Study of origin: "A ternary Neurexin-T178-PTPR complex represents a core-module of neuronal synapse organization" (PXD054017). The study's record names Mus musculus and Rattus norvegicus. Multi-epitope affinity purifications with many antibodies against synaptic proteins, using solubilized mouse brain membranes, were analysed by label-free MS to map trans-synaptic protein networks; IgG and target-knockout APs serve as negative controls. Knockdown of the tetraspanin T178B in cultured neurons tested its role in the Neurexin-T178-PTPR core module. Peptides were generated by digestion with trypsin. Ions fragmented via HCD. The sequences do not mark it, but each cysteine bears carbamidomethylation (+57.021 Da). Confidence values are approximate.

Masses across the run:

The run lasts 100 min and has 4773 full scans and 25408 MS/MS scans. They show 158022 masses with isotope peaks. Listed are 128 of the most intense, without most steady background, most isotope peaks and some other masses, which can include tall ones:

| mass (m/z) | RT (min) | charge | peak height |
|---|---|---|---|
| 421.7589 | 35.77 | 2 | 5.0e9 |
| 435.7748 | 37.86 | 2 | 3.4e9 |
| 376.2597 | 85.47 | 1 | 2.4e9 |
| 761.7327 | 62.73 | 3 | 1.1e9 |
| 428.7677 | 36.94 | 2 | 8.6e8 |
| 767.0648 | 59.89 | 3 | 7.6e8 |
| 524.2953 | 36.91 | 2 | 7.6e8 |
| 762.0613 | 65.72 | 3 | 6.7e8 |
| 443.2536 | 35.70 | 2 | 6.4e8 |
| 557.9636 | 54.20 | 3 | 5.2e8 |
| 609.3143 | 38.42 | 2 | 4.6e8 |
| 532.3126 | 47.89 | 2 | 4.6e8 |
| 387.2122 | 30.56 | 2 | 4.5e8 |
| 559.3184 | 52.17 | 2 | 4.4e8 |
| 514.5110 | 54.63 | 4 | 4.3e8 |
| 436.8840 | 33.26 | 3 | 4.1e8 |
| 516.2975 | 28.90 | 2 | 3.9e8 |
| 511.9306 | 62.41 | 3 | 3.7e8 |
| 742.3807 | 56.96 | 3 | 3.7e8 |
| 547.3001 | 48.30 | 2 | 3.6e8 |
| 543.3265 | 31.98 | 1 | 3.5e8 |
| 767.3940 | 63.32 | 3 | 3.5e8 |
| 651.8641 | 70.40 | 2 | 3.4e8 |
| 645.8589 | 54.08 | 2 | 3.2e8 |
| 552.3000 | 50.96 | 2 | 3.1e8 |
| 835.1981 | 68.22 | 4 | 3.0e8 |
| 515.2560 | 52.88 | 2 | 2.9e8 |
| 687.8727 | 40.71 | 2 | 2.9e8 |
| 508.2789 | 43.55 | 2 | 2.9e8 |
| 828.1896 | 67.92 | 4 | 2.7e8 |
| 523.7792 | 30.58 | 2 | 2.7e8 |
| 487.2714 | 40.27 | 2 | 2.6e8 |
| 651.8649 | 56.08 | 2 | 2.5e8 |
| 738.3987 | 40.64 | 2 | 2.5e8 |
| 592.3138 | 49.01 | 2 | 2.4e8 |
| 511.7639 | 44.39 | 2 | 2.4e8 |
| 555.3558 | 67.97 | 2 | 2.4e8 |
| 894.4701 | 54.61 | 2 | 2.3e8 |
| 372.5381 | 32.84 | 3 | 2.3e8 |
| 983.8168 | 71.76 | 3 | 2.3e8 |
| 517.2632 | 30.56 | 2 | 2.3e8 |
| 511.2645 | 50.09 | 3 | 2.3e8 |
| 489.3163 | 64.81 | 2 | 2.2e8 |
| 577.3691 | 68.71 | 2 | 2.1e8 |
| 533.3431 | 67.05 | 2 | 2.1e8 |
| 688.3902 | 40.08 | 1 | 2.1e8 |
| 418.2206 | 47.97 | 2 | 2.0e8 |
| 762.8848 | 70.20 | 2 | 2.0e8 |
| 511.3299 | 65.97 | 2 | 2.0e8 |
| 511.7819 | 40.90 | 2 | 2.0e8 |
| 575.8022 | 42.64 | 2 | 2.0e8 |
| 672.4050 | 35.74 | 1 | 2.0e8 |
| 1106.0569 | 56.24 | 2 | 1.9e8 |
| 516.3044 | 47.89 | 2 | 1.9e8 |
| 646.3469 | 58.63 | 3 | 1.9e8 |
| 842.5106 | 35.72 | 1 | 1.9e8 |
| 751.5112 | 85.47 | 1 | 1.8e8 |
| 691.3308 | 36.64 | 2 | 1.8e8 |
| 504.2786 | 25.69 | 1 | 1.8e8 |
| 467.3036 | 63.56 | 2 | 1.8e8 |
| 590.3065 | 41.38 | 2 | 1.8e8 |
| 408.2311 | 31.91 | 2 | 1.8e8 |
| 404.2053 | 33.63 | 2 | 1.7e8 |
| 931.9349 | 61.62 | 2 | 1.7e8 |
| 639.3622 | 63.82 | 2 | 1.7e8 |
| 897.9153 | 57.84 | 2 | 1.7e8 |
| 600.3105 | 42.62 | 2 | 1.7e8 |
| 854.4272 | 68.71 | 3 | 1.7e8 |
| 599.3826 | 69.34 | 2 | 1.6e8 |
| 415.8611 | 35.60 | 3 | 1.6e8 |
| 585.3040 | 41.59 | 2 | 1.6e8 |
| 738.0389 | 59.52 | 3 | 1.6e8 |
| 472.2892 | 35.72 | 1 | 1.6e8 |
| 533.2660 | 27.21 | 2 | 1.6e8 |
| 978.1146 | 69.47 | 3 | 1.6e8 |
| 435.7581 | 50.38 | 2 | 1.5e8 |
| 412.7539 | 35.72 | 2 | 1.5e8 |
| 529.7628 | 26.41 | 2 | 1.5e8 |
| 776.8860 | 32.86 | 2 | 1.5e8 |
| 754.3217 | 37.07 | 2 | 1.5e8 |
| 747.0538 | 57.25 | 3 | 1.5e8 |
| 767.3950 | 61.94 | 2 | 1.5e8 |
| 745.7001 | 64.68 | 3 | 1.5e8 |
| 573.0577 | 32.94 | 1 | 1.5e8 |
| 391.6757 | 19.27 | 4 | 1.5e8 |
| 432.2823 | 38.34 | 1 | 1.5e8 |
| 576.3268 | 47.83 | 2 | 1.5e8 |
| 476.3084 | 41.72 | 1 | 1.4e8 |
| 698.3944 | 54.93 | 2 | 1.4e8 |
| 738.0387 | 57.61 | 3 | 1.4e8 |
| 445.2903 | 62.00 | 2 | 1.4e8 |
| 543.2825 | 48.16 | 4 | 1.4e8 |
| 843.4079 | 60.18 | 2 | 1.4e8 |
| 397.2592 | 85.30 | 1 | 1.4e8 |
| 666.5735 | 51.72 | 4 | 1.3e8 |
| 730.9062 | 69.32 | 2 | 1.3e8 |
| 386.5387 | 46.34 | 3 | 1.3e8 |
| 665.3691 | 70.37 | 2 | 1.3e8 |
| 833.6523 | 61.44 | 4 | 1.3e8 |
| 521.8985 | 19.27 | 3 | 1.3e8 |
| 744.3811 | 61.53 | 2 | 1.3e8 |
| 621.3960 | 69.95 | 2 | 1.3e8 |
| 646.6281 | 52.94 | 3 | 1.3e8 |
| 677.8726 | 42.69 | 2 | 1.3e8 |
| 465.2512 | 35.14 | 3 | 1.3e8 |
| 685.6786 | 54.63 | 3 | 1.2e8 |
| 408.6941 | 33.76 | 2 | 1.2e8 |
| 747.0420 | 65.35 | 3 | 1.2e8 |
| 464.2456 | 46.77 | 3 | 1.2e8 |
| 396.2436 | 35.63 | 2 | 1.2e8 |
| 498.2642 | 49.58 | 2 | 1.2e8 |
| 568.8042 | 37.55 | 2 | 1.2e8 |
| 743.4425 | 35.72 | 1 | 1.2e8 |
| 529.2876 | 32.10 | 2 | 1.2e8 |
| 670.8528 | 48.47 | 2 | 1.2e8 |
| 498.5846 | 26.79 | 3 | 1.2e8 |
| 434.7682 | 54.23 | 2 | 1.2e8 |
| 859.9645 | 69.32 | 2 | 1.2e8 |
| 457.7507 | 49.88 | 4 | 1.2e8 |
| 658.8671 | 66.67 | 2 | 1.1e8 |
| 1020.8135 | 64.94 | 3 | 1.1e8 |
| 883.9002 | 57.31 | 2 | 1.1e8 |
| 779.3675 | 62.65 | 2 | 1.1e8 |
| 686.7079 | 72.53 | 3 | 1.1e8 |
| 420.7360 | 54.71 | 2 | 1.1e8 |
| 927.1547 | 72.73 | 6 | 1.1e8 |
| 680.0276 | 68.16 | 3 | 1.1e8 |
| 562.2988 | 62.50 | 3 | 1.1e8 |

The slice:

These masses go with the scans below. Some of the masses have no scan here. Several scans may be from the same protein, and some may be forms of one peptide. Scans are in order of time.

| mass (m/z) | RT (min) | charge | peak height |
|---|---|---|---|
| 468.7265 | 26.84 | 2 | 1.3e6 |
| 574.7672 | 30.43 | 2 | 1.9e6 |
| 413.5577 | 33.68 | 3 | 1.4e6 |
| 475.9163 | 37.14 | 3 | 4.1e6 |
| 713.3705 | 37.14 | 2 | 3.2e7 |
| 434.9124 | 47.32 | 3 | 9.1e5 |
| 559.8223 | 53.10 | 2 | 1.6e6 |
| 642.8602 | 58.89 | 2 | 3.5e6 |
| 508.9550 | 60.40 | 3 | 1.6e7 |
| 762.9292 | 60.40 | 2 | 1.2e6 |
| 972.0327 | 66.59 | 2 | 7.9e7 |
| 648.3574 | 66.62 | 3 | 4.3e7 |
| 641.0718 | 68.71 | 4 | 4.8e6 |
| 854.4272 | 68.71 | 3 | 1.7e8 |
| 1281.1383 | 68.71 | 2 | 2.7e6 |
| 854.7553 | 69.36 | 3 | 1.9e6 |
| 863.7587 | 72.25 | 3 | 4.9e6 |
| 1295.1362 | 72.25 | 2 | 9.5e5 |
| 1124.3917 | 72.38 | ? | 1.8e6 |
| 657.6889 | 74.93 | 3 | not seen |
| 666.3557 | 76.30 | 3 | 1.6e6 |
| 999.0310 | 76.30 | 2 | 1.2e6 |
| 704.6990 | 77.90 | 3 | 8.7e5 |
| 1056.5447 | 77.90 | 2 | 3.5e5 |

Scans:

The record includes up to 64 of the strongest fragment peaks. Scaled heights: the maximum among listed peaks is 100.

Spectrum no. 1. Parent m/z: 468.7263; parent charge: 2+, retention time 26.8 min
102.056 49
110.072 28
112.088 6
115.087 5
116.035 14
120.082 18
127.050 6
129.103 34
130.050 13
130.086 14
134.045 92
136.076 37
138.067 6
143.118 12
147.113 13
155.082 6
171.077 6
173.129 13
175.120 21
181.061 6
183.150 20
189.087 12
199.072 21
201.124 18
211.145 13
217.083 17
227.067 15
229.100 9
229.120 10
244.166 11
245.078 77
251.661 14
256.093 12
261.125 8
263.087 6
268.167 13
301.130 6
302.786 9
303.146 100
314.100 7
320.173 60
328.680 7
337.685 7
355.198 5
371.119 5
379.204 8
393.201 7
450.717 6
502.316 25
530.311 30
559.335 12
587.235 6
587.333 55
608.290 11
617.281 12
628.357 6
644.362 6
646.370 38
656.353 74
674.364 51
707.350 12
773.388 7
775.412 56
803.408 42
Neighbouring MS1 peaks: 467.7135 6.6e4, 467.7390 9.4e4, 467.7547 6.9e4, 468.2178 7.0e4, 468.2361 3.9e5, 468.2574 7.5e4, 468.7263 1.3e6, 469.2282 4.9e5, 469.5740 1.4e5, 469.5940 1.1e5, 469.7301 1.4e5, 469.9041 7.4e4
Interpretation: YRPLGSED
Reliability: 99%
Peak annotations:
134.045	y1
263.087	y2
617.281	y6
773.388	y7
320.173	b2
530.311	b4
587.333	b5
674.364	b6
337.685	b6^2+
803.408	b7
116.035	y1-H2O
245.078	y2-H2O
303.146	b2-NH3
656.353	b6-H2O
328.680	b6-H2O^2+
393.201	b7-H2O^2+
502.316	a4
559.335	a5
646.370	a6
775.412	a7
183.150	internal-PL-CO
189.087	internal-SE-CO
199.072	internal-SE-H2O
211.145	internal-PL
217.083	internal-SE
268.167	internal-PLG
355.198	internal-PLGS
102.056	Imm-E
112.088	Imm-R-NH3
136.076	Imm-Y

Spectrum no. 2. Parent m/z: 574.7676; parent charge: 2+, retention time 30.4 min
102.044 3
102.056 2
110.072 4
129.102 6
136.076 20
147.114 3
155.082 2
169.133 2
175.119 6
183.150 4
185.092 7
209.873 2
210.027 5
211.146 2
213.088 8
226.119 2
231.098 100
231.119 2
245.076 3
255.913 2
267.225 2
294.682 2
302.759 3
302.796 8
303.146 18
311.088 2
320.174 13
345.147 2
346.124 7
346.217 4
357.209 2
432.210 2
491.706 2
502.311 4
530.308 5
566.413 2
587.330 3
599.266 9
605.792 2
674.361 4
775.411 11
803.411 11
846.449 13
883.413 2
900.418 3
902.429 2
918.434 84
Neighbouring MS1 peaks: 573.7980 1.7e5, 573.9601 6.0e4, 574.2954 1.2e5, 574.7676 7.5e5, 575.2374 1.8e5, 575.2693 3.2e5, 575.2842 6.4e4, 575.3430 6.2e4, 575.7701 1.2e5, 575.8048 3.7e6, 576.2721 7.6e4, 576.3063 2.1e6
Relative to scan 1, this peptide measures about 212.08 Da heavier. Shared peaks include that scan's b2, b4, b5, b6 and b7. Moved by the same mass: that scan's y1 to 346.124 (y3 here).
Interpretation: YRPLGSEDPD
Reliability: 99%
Peak annotations:
231.098	y2
346.124	y3
320.174	b2
530.308	b4
587.330	b5
674.361	b6
803.411	b7
918.434	b8
213.088	y2-H2O
303.146	b2-NH3
900.418	b8-H2O
502.311	a4
775.411	a7
183.150	internal-PL-CO
211.146	internal-PL
245.076	internal-ED
599.266	internal-PLGSED
102.056	Imm-E
136.076	Imm-Y

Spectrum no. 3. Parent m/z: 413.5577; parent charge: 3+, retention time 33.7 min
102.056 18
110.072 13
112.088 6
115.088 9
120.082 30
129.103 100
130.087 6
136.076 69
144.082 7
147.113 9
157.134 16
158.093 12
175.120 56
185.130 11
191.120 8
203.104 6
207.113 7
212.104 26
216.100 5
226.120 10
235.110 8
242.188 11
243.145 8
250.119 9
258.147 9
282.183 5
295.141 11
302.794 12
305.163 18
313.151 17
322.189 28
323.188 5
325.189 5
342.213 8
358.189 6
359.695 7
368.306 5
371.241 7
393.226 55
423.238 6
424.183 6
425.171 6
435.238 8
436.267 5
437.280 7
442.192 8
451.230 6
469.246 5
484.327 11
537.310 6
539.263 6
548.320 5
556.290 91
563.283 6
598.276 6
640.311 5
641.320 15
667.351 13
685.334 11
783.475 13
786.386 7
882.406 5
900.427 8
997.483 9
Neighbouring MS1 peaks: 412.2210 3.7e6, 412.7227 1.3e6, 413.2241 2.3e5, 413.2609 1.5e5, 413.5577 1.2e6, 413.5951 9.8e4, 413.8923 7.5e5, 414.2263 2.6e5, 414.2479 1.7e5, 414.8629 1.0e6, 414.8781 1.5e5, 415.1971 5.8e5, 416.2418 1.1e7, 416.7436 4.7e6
Interpretation: LKPNTEYAFR
Reliability: 98%
Peak annotations:
175.120	y1
322.189	y2
393.226	y3
556.290	y4
685.334	y5
786.386	y6
900.427	y7
997.483	y8
242.188	b2
158.093	y1-NH3
305.163	y2-NH3
539.263	y4-NH3
882.406	y7-H2O
537.310	b5-NH3
207.113	internal-YA-CO
212.104	internal-PN
216.100	internal-NT
235.110	internal-YA
295.141	internal-PNT-H2O
313.151	internal-PNT
442.192	internal-PNTE
102.056	Imm-E
112.088	Imm-R-NH3
120.082	Imm-F
136.076	Imm-Y

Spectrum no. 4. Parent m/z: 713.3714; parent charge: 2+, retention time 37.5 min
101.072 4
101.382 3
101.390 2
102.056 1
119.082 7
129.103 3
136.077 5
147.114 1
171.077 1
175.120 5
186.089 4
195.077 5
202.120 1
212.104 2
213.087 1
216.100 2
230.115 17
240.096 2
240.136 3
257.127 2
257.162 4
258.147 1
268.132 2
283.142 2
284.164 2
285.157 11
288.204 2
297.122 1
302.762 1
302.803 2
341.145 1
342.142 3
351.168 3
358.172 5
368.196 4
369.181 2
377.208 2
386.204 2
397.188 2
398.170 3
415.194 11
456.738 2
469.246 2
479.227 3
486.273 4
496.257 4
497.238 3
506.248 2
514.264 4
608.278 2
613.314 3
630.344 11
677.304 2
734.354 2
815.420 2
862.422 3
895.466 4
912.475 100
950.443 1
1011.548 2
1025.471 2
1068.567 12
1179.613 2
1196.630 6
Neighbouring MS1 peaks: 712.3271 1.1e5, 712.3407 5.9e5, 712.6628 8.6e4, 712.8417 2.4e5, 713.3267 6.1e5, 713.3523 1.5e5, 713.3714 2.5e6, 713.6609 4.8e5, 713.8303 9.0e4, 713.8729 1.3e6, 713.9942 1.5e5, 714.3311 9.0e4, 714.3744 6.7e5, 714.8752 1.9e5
Interpretation: TQQGVPGQPMNLR
Reliability: 99%
Peak annotations:
175.120	y1
288.204	y2
630.344	y5
815.420	y7
912.475	y8
456.738	y8^2+
1011.548	y9
1068.567	y10
1196.630	y11
230.115	b2
358.172	b3
415.194	b4
514.264	b5
613.314	y5-NH3
1179.613	y11-NH3
212.104	b2-H2O
213.087	b2-NH3
341.145	b3-NH3
397.188	b4-H2O
398.170	b4-NH3
496.257	b5-H2O
497.238	b5-NH3
202.120	a2
186.089	internal-QG
257.127	internal-QQ
283.142	internal-PGQ
285.157	internal-QGV
101.072	Imm-Q

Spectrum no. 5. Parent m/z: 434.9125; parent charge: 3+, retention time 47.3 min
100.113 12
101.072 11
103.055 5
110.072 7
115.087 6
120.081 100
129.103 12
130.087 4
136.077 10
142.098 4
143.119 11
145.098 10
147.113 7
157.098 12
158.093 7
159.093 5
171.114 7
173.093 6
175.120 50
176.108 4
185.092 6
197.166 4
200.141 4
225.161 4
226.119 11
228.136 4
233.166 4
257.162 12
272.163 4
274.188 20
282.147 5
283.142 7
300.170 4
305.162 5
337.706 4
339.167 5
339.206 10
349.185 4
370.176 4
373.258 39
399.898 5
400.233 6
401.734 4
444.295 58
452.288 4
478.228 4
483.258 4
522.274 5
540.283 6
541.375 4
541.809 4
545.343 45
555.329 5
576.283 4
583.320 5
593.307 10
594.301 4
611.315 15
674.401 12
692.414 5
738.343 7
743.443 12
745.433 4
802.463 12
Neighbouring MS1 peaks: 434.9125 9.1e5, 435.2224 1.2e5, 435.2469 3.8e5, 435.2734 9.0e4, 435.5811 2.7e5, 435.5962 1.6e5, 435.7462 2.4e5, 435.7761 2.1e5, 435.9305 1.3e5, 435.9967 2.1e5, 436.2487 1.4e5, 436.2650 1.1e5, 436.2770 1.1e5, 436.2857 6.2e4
Interpretation: SPQGLGAFTAVVR
Reliability: 99%
Peak annotations:
175.120	y1
274.188	y2
373.258	y3
444.295	y4
545.343	y5
692.414	y6
185.092	b2
370.176	b4
483.258	b5
540.283	b6
611.315	b7
158.093	y1-NH3
257.162	y2-NH3
674.401	y6-H2O
337.706	y6-H2O^2+
745.433	y7-H2O
802.463	y8-H2O
401.734	y8-H2O^2+
522.274	b6-H2O
593.307	b7-H2O
157.098	a2
583.320	a7
143.119	internal-GL-CO
145.098	internal-TA-CO
171.114	internal-GL
173.093	internal-TA
226.119	internal-PQ
228.136	internal-GLG
272.163	internal-TAV
283.142	internal-PQG
101.072	Imm-Q
120.081	Imm-F

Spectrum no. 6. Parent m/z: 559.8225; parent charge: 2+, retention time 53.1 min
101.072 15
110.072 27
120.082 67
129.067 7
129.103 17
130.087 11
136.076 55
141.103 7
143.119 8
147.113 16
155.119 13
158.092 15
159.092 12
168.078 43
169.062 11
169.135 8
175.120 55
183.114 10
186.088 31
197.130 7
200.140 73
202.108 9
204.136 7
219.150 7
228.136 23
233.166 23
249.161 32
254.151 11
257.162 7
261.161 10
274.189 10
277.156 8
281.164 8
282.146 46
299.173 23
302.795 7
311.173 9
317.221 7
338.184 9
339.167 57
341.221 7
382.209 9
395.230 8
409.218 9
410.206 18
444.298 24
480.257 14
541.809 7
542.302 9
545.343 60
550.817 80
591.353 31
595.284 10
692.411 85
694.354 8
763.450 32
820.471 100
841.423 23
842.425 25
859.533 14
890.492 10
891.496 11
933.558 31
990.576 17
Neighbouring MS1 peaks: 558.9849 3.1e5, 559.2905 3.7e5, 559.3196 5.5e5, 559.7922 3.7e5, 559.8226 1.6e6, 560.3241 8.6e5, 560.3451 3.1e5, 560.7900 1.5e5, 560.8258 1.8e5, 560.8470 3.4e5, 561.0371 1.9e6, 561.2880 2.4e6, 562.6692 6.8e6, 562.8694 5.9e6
Compared with scan 5, the neutral mass is about 184.09 Da lighter. Shared peaks include scan 5's y1, y2, y4, y5 and y6. Shifted by that mass: that scan's b4 to 186.088 (b2 here), b5 to 299.173 (b3 here).
Interpretation: QGLGAFTAVVR
Reliability: 99%
Peak annotations:
175.120	y1
274.189	y2
444.298	y4
545.343	y5
692.411	y6
763.450	y7
820.471	y8
933.558	y9
990.576	y10
186.088	b2
299.173	b3
257.162	y2-NH3
168.078	b2-H2O
169.062	b2-NH3
281.164	b3-H2O
282.146	b3-NH3
338.184	b4-H2O
339.167	b4-NH3
409.218	b5-H2O
410.206	b5-NH3
101.072	a1
158.092	a2
550.817	precursor-H2O^2+
129.067	internal-GA
228.136	internal-GLG
120.082	Imm-F

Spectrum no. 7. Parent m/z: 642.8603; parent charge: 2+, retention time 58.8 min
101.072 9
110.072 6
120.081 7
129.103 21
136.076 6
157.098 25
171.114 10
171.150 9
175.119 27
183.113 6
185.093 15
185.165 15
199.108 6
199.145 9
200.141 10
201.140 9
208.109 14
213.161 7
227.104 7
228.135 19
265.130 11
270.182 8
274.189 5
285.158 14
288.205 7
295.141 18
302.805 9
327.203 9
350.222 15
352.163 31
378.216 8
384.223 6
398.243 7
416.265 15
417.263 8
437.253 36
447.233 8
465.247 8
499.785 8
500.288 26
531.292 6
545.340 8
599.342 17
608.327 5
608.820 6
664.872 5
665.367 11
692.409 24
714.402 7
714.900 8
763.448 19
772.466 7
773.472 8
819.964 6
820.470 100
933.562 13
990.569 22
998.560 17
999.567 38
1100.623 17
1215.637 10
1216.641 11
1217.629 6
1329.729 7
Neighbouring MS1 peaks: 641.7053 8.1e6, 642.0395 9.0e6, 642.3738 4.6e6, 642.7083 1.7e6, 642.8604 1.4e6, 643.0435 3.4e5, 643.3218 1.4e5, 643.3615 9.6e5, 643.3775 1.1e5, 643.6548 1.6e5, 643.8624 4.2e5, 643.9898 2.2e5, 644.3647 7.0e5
Interpretation: not identified

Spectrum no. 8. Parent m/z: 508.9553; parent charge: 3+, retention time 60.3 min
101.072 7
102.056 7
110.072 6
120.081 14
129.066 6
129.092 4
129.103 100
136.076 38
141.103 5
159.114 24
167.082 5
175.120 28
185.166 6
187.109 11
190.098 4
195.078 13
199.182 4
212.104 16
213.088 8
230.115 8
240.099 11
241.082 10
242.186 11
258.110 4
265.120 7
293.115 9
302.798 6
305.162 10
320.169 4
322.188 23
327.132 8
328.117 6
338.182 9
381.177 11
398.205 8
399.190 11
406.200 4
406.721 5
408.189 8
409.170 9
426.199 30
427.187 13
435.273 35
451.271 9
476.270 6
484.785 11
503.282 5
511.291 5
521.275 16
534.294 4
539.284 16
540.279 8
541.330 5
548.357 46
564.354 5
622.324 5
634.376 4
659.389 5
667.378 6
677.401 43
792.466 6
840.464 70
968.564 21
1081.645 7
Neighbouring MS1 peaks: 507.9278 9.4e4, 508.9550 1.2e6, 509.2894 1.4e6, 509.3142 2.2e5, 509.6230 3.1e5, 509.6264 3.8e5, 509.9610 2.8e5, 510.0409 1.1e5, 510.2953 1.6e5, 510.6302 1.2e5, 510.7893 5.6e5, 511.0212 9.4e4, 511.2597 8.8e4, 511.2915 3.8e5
Interpretation: QESVIKYELLFR
Reliability: 99%
Peak annotations:
175.120	y1
322.188	y2
435.273	y3
548.357	y4
677.401	y5
840.464	y6
968.564	y7
484.785	y7^2+
1081.645	y8
541.330	y8^2+
634.376	y10^2+
258.110	b2
305.162	y2-NH3
659.389	y5-H2O
476.270	y7-NH3^2+
240.099	b2-H2O
241.082	b2-NH3
327.132	b3-H2O
328.117	b3-NH3
426.199	b4-H2O
427.187	b4-NH3
539.284	b5-H2O
667.378	b6-H2O
101.072	a1
230.115	a2
503.282	precursor-NH3^3+
159.114	internal-SV-CO
187.109	internal-SV
242.186	internal-IK
265.120	internal-YE-CO
293.115	internal-YE
406.200	internal-YEL
534.294	internal-IKYE
102.056	Imm-E
120.081	Imm-F
136.076	Imm-Y

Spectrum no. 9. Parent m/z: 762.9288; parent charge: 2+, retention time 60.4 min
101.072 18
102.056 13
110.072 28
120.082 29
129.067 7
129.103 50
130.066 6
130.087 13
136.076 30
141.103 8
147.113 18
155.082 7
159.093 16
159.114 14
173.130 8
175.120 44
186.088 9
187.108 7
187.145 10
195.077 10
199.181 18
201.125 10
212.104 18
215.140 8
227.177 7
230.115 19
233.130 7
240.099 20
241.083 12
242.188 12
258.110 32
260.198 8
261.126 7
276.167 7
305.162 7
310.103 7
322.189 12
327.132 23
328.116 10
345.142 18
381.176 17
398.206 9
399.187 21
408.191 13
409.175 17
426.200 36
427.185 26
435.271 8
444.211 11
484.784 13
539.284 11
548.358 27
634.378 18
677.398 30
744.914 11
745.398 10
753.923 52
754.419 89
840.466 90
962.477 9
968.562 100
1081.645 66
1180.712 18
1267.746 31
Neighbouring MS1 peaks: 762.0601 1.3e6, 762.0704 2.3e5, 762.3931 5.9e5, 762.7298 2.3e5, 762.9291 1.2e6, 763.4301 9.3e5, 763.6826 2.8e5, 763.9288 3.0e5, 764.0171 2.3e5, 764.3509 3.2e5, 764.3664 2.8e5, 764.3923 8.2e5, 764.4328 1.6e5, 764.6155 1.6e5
Same neutral mass as scan 8, at another charge and at about the same time. The peaks in common include that scan's y3, y4, y5, y6, y7, y7^2+, y8 and y10^2+.
Interpretation: QESVIKYELLFR
Reliability: 99%
Peak annotations:
175.120	y1
322.189	y2
435.271	y3
548.358	y4
677.398	y5
840.466	y6
968.562	y7
484.784	y7^2+
1081.645	y8
1180.712	y9
1267.746	y10
634.378	y10^2+
258.110	b2
345.142	b3
444.211	b4
305.162	y2-NH3
240.099	b2-H2O
241.083	b2-NH3
327.132	b3-H2O
328.116	b3-NH3
426.200	b4-H2O
427.185	b4-NH3
539.284	b5-H2O
101.072	a1
230.115	a2
753.923	precursor-H2O^2+
754.419	precursor-NH3^2+
159.114	internal-SV-CO
187.108	internal-SV
199.181	internal-LL-CO
227.177	internal-LL
242.188	internal-IK
102.056	Imm-E
120.082	Imm-F
136.076	Imm-Y

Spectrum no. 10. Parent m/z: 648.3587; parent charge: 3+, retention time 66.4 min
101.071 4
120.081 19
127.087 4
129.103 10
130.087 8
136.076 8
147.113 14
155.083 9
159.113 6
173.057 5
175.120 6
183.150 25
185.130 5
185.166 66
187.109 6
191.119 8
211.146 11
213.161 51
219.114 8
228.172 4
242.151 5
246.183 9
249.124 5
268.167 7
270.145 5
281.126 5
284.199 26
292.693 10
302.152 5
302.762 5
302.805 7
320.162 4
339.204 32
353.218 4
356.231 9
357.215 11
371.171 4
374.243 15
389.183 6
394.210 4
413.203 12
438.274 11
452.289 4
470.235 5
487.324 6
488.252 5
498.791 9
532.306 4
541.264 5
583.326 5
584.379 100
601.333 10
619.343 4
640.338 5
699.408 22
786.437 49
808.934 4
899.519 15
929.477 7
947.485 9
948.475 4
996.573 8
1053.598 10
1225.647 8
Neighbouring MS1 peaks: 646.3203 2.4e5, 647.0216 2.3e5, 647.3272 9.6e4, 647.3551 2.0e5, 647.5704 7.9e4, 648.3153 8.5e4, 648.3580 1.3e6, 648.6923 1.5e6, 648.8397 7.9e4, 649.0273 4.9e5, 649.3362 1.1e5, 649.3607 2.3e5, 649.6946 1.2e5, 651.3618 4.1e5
Interpretation: VLAFTSVGDGPLSDPIQVK
Reliability: 99%
Peak annotations:
147.113	y1
246.183	y2
374.243	y3
487.324	y4
584.379	y5
292.693	y5^2+
699.408	y6
786.437	y7
899.519	y8
996.573	y9
498.791	y9^2+
1053.598	y10
1225.647	y12
213.161	b2
284.199	b3
619.343	b6
947.485	b10
129.103	y1-H2O
130.087	y1-NH3
228.172	y2-H2O
356.231	y3-H2O
357.215	y3-NH3
601.333	b6-H2O
929.477	b10-H2O
185.166	a2
127.087	internal-GP-CO
155.083	internal-GP
159.113	internal-SV-CO
173.057	internal-GD
183.150	internal-PL-CO
185.130	internal-LA
187.109	internal-SV
191.119	internal-AF-CO
211.146	internal-PL
219.114	internal-AF
242.151	internal-IQ
249.124	internal-FT
268.167	internal-GPL
302.152	internal-AFT-H2O
320.162	internal-AFT
339.204	internal-PIQ
413.203	internal-PLSD
438.274	internal-PIQV
101.071	Imm-Q
120.081	Imm-F

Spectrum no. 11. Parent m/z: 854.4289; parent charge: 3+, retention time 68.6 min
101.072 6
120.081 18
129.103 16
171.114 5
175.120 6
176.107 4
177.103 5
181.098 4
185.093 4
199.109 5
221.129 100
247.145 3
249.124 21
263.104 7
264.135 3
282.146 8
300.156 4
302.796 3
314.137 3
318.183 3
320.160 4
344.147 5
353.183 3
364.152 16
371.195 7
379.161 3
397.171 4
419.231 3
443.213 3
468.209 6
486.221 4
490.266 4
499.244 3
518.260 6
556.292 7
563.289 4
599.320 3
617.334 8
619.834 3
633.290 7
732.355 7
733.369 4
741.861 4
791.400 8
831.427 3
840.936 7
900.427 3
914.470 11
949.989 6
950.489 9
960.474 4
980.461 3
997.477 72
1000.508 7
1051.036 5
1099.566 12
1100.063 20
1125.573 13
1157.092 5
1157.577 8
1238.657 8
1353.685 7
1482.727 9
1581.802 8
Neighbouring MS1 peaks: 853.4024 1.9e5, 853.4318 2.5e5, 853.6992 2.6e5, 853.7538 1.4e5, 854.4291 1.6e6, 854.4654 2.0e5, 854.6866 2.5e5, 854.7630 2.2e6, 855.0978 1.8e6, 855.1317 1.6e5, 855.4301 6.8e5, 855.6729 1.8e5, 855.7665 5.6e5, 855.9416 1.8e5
Relative to scan 3, this peptide measures about 1322.61 Da heavier. Recurring here: that scan's y1, y4, y7 and y8.
Interpretation: TFDPTTAFVVEDLKPNTEYAFR
Reliability: 99%
Peak annotations:
175.120	y1
556.292	y4
900.427	y7
997.477	y8
499.244	y8^2+
1125.573	y9
563.289	y9^2+
1238.657	y10
619.834	y10^2+
1353.685	y11
1482.727	y12
741.861	y12^2+
1581.802	y13
791.400	y13^2+
840.936	y14^2+
914.470	y15^2+
949.989	y16^2+
1000.508	y17^2+
1051.036	y18^2+
1099.566	y19^2+
249.124	b2
364.152	b3
831.427	b15^2+
221.129	a2
171.114	internal-PT-CO
181.098	internal-PT-H2O
199.109	internal-PT
247.145	internal-FV
263.104	internal-FD
282.146	internal-PTT-H2O
300.156	internal-PTT
314.137	internal-DPT
318.183	internal-AFV
320.160	internal-TAF
344.147	internal-VED
371.195	internal-PTTA
419.231	internal-TAFV
443.213	internal-VVED
518.260	internal-PTTAF
617.334	internal-PTTAFV
120.081	Imm-F
950.489	y16^2+ iso1
1100.063	y19^2+ iso1

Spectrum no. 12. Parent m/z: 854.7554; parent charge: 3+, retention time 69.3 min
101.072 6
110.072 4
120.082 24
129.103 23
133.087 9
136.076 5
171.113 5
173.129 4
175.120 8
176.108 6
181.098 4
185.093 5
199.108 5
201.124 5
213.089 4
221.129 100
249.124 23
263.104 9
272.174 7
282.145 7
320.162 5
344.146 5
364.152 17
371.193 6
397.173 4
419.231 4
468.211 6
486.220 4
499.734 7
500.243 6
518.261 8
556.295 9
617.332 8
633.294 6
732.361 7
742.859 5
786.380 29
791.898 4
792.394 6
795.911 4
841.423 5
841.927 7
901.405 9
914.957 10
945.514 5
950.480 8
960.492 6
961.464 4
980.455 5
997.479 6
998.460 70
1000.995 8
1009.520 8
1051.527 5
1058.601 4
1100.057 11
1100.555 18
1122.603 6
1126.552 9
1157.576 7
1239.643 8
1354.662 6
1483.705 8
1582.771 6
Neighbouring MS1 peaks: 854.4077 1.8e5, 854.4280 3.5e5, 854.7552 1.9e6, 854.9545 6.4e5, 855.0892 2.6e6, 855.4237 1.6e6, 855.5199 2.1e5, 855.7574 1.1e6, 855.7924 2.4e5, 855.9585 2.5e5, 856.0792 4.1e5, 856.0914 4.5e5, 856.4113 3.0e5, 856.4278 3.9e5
Compared with scan 11, this peptide measures about 0.98 Da heavier. Recurring here: scan 11's b2, b3, y1 and y4. Moved by the same mass, divided by the ion's charge: scan 11's y7 to 901.405, y8 to 998.460, y8^2+ to 499.734, y9 to 1126.552, y10 to 1239.643.
Interpretation: TFDPTTAFVVEDLKPN(deam)TEYAFR
Reliability: 99%
Peak annotations:
175.120	y1
556.295	y4
786.380	y6
901.405	y7
998.460	y8
499.734	y8^2+
1126.552	y9
1239.643	y10
1354.662	y11
1483.705	y12
1582.771	y13
791.898	y13^2+
841.423	y14^2+
914.957	y15^2+
950.480	y16^2+
1000.995	y17^2+
1051.527	y18^2+
1100.057	y19^2+
1157.576	y20^2+
249.124	b2
364.152	b3
980.455	b9
221.129	a2
171.113	internal-PT-CO
181.098	internal-PT-H2O
185.093	internal-DP-CO
199.108	internal-PT
213.089	internal-DP
263.104	internal-FD
320.162	internal-TAF
344.146	internal-VED
371.193	internal-PTTA
419.231	internal-TAFV
518.261	internal-PTTAF
617.332	internal-PTTAFV
120.082	Imm-F
136.076	Imm-Y
792.394	y13^2+ iso1
841.927	y14^2+ iso1
1100.555	y19^2+ iso1

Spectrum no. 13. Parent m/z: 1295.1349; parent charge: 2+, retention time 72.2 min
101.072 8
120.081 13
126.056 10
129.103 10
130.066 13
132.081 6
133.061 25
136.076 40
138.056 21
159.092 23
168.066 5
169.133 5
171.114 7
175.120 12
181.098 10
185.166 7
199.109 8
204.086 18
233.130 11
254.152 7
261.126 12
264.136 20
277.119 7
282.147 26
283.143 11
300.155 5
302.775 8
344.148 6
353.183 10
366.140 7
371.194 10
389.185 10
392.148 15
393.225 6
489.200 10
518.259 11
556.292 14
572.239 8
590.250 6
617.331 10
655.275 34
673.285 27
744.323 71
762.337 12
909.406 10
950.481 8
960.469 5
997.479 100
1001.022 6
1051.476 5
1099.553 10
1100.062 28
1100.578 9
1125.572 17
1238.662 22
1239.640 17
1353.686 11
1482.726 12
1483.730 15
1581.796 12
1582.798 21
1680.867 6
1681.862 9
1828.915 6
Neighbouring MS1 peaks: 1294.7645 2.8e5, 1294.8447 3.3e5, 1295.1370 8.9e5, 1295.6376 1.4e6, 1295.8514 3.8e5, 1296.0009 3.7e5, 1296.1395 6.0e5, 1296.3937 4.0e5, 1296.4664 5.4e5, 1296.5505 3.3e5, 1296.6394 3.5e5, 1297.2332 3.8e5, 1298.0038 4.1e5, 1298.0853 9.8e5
Relative to scan 11, this peptide measures about 27.99 Da heavier. Recurring here: that scan's y4, y8, y9, y10, y11, y12, y13 and y19^2+. Moved by the same mass: that scan's b2 to 277.119, b3 to 392.148.
Interpretation: (fo)-TFDPTTAFVVEDLKPNTEYAFR
Reliability: 85%
Peak annotations:
175.120	y1
393.225	y3
556.292	y4
997.479	y8
1125.572	y9
1238.662	y10
1353.686	y11
1482.726	y12
1581.796	y13
1680.867	y14
1099.553	y19^2+
277.119	b2
392.148	b3
489.200	b4
590.250	b5
762.337	b7
909.406	b8
572.239	b5-H2O
673.285	b6-H2O
744.323	b7-H2O
171.114	internal-PT-CO
181.098	internal-PT-H2O
199.109	internal-PT
282.147	internal-PTT-H2O
300.155	internal-PTT
344.148	internal-VED
371.194	internal-PTTA
617.331	internal-PTTAFV
120.081	Imm-F
136.076	Imm-Y
1483.730	y12 iso1
1582.798	y13 iso1
1681.862	y14 iso1

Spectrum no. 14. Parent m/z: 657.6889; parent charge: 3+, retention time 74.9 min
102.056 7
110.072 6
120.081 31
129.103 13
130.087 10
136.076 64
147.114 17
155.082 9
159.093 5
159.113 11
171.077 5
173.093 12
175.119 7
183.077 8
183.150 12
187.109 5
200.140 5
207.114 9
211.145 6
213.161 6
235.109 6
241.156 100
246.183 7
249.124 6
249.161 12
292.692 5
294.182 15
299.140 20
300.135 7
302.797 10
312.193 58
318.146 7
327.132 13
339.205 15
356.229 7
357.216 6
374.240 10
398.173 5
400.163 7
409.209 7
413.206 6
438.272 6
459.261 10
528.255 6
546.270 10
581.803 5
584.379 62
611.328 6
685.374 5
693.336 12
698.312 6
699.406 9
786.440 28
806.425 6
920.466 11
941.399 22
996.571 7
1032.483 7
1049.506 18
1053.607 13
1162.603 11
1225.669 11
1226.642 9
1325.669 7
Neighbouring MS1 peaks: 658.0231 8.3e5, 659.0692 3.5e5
Relative to scan 10, this peptide measures about 27.99 Da heavier. The peaks in common include that scan's y2, y3, y5, y5^2+, y6, y7, y9 and y10. Shifted by that mass: that scan's b2 to 241.156, b3 to 312.193.
Interpretation: (fo)-VLAFTSVGDGPLSDPIQVK
Reliability: 85%
Peak annotations:
147.114	y1
246.183	y2
374.240	y3
584.379	y5
292.692	y5^2+
699.406	y6
786.440	y7
996.571	y9
1053.607	y10
241.156	b2
312.193	b3
459.261	b4
129.103	y1-H2O
130.087	y1-NH3
356.229	y3-H2O
357.216	y3-NH3
294.182	b3-H2O
213.161	a2
155.082	internal-GP
159.113	internal-SV-CO
183.150	internal-PL-CO
187.109	internal-SV
211.145	internal-PL
249.124	internal-FT
327.132	internal-GDGP
339.205	internal-PIQ
413.206	internal-PLSD
438.272	internal-PIQV
120.081	Imm-F

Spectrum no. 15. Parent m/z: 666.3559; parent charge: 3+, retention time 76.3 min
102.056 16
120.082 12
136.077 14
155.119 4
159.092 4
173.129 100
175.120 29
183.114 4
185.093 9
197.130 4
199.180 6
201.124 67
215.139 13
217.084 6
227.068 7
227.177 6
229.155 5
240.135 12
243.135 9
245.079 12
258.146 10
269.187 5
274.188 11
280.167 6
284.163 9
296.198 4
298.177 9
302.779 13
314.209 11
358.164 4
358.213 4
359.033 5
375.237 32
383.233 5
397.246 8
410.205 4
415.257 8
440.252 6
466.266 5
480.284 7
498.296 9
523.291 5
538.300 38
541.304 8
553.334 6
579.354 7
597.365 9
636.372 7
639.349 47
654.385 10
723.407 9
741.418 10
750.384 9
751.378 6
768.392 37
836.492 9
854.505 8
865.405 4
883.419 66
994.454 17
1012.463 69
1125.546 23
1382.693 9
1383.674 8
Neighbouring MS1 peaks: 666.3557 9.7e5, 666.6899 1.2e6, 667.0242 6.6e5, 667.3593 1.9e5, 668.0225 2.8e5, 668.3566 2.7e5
Interpretation: SLLTTVGSLLEDETYTVR
Reliability: 99%
Peak annotations:
175.120	y1
274.188	y2
375.237	y3
538.300	y4
639.349	y5
768.392	y6
883.419	y7
1012.463	y8
1125.546	y9
1382.693	y12
201.124	b2
314.209	b3
415.257	b4
358.213	y3-NH3
750.384	y6-H2O
865.405	y7-H2O
994.454	y8-H2O
183.114	b2-H2O
296.198	b3-H2O
397.246	b4-H2O
498.296	b5-H2O
597.365	b6-H2O
654.385	b7-H2O
741.418	b8-H2O
854.505	b9-H2O
173.129	a2
197.130	internal-LT-H2O
199.180	internal-LL-CO
215.139	internal-LT
217.084	internal-ED-CO
227.068	internal-ED-H2O
227.177	internal-LL
240.135	internal-TVG-H2O
243.135	internal-LE
245.079	internal-ED
258.146	internal-TVG
358.164	internal-LED
102.056	Imm-E
136.077	Imm-Y

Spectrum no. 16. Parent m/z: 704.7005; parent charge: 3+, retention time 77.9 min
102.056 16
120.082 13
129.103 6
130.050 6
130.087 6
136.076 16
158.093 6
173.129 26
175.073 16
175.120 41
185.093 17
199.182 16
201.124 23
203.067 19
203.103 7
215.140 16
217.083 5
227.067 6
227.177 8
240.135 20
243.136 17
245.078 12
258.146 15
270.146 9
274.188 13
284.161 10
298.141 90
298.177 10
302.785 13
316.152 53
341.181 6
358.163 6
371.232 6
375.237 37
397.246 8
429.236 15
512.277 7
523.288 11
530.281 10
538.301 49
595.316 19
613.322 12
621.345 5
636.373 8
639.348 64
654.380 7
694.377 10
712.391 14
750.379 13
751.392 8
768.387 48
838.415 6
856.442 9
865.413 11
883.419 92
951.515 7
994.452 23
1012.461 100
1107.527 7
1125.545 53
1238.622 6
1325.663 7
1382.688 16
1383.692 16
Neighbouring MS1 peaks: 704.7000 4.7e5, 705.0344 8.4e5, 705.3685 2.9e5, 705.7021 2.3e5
Compared with scan 15, this peptide measures about 115.03 Da heavier. Shared peaks include that scan's y3, y4, y5, y6, y7, y8, y9 and y12. Shifted by that mass: that scan's b2 to 316.152 (b3 here), b3 to 429.236 (b4 here), b4 to 530.281 (b5 here).
Interpretation: DSLLTTVGSLLEDETYTVR
Reliability: 99%
Peak annotations:
175.120	y1
274.188	y2
375.237	y3
538.301	y4
639.348	y5
768.387	y6
883.419	y7
1012.461	y8
1125.545	y9
1238.622	y10
1325.663	y11
1382.688	y12
203.067	b2
316.152	b3
429.236	b4
530.281	b5
158.093	y1-NH3
750.379	y6-H2O
865.413	y7-H2O
994.452	y8-H2O
1107.527	y9-H2O
298.141	b3-H2O
512.277	b5-H2O
613.322	b6-H2O
712.391	b7-H2O
856.442	b9-H2O
175.073	a2
173.129	internal-SL-CO
185.093	internal-TT-H2O
199.182	internal-LL-CO
201.124	internal-SL
203.103	internal-TT
215.140	internal-LT
217.083	internal-ED-CO
227.067	internal-ED-H2O
227.177	internal-LL
240.135	internal-TVG-H2O
243.136	internal-LE
245.078	internal-ED
258.146	internal-TVG
358.163	internal-LED
371.232	internal-GSLL
102.056	Imm-E
136.076	Imm-Y
1383.692	y12 iso1

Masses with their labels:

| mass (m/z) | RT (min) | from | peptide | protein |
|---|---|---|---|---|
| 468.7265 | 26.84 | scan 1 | YRPLGSED | Ptprs |
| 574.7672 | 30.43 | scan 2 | YRPLGSEDPD | Ptprs |
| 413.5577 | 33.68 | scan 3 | LKPNTEYAFR | Ptprs |
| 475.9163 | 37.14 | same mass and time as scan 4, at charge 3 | TQQGVPGQPMNLR | Ptprs |
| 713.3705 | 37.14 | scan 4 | TQQGVPGQPMNLR | Ptprs |
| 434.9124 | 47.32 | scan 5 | SPQGLGAFTAVVR | Ptprs |
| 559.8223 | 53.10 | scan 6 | QGLGAFTAVVR | Ptprs |
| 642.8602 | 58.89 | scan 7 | not assigned | - |
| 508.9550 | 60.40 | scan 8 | QESVIKYELLFR | Ptprs |
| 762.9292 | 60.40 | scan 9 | QESVIKYELLFR | Ptprs |
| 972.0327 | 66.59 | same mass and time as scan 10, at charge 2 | VLAFTSVGDGPLSDPIQVK | Ptprs |
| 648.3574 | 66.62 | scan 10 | VLAFTSVGDGPLSDPIQVK | Ptprs |
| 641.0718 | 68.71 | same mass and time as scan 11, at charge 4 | TFDPTTAFVVEDLKPNTEYAFR | Ptprs |
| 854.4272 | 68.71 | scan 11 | TFDPTTAFVVEDLKPNTEYAFR | Ptprs |
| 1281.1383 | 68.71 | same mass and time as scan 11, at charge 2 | TFDPTTAFVVEDLKPNTEYAFR | Ptprs |
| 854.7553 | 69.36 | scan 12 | TFDPTTAFVVEDLKPN(deam)TEYAFR | Ptprs |
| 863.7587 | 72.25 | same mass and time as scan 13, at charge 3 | (fo)-TFDPTTAFVVEDLKPNTEYAFR | Ptprs |
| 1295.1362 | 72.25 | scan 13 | (fo)-TFDPTTAFVVEDLKPNTEYAFR | Ptprs |
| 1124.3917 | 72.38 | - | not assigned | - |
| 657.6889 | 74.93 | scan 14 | (fo)-VLAFTSVGDGPLSDPIQVK | Ptprs |
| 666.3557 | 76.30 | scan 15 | SLLTTVGSLLEDETYTVR | Ptprs |
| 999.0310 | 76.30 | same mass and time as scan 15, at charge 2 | SLLTTVGSLLEDETYTVR | Ptprs |
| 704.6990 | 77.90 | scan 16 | DSLLTTVGSLLEDETYTVR | Ptprs |
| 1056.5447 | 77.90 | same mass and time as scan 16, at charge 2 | DSLLTTVGSLLEDETYTVR | Ptprs |

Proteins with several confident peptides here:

- Scans 1, 2, 3, 4, 5, 6, 8, 9, 10, 11, 12, 13, 14, 15 and 16: 11 peptides of Receptor-type tyrosine-protein phosphatase S (Ptprs, Q64605, Rattus norvegicus). These scans cover residues 469-519, 537-548, 559-580, 585-597 and 645-654 of its 1907 residues.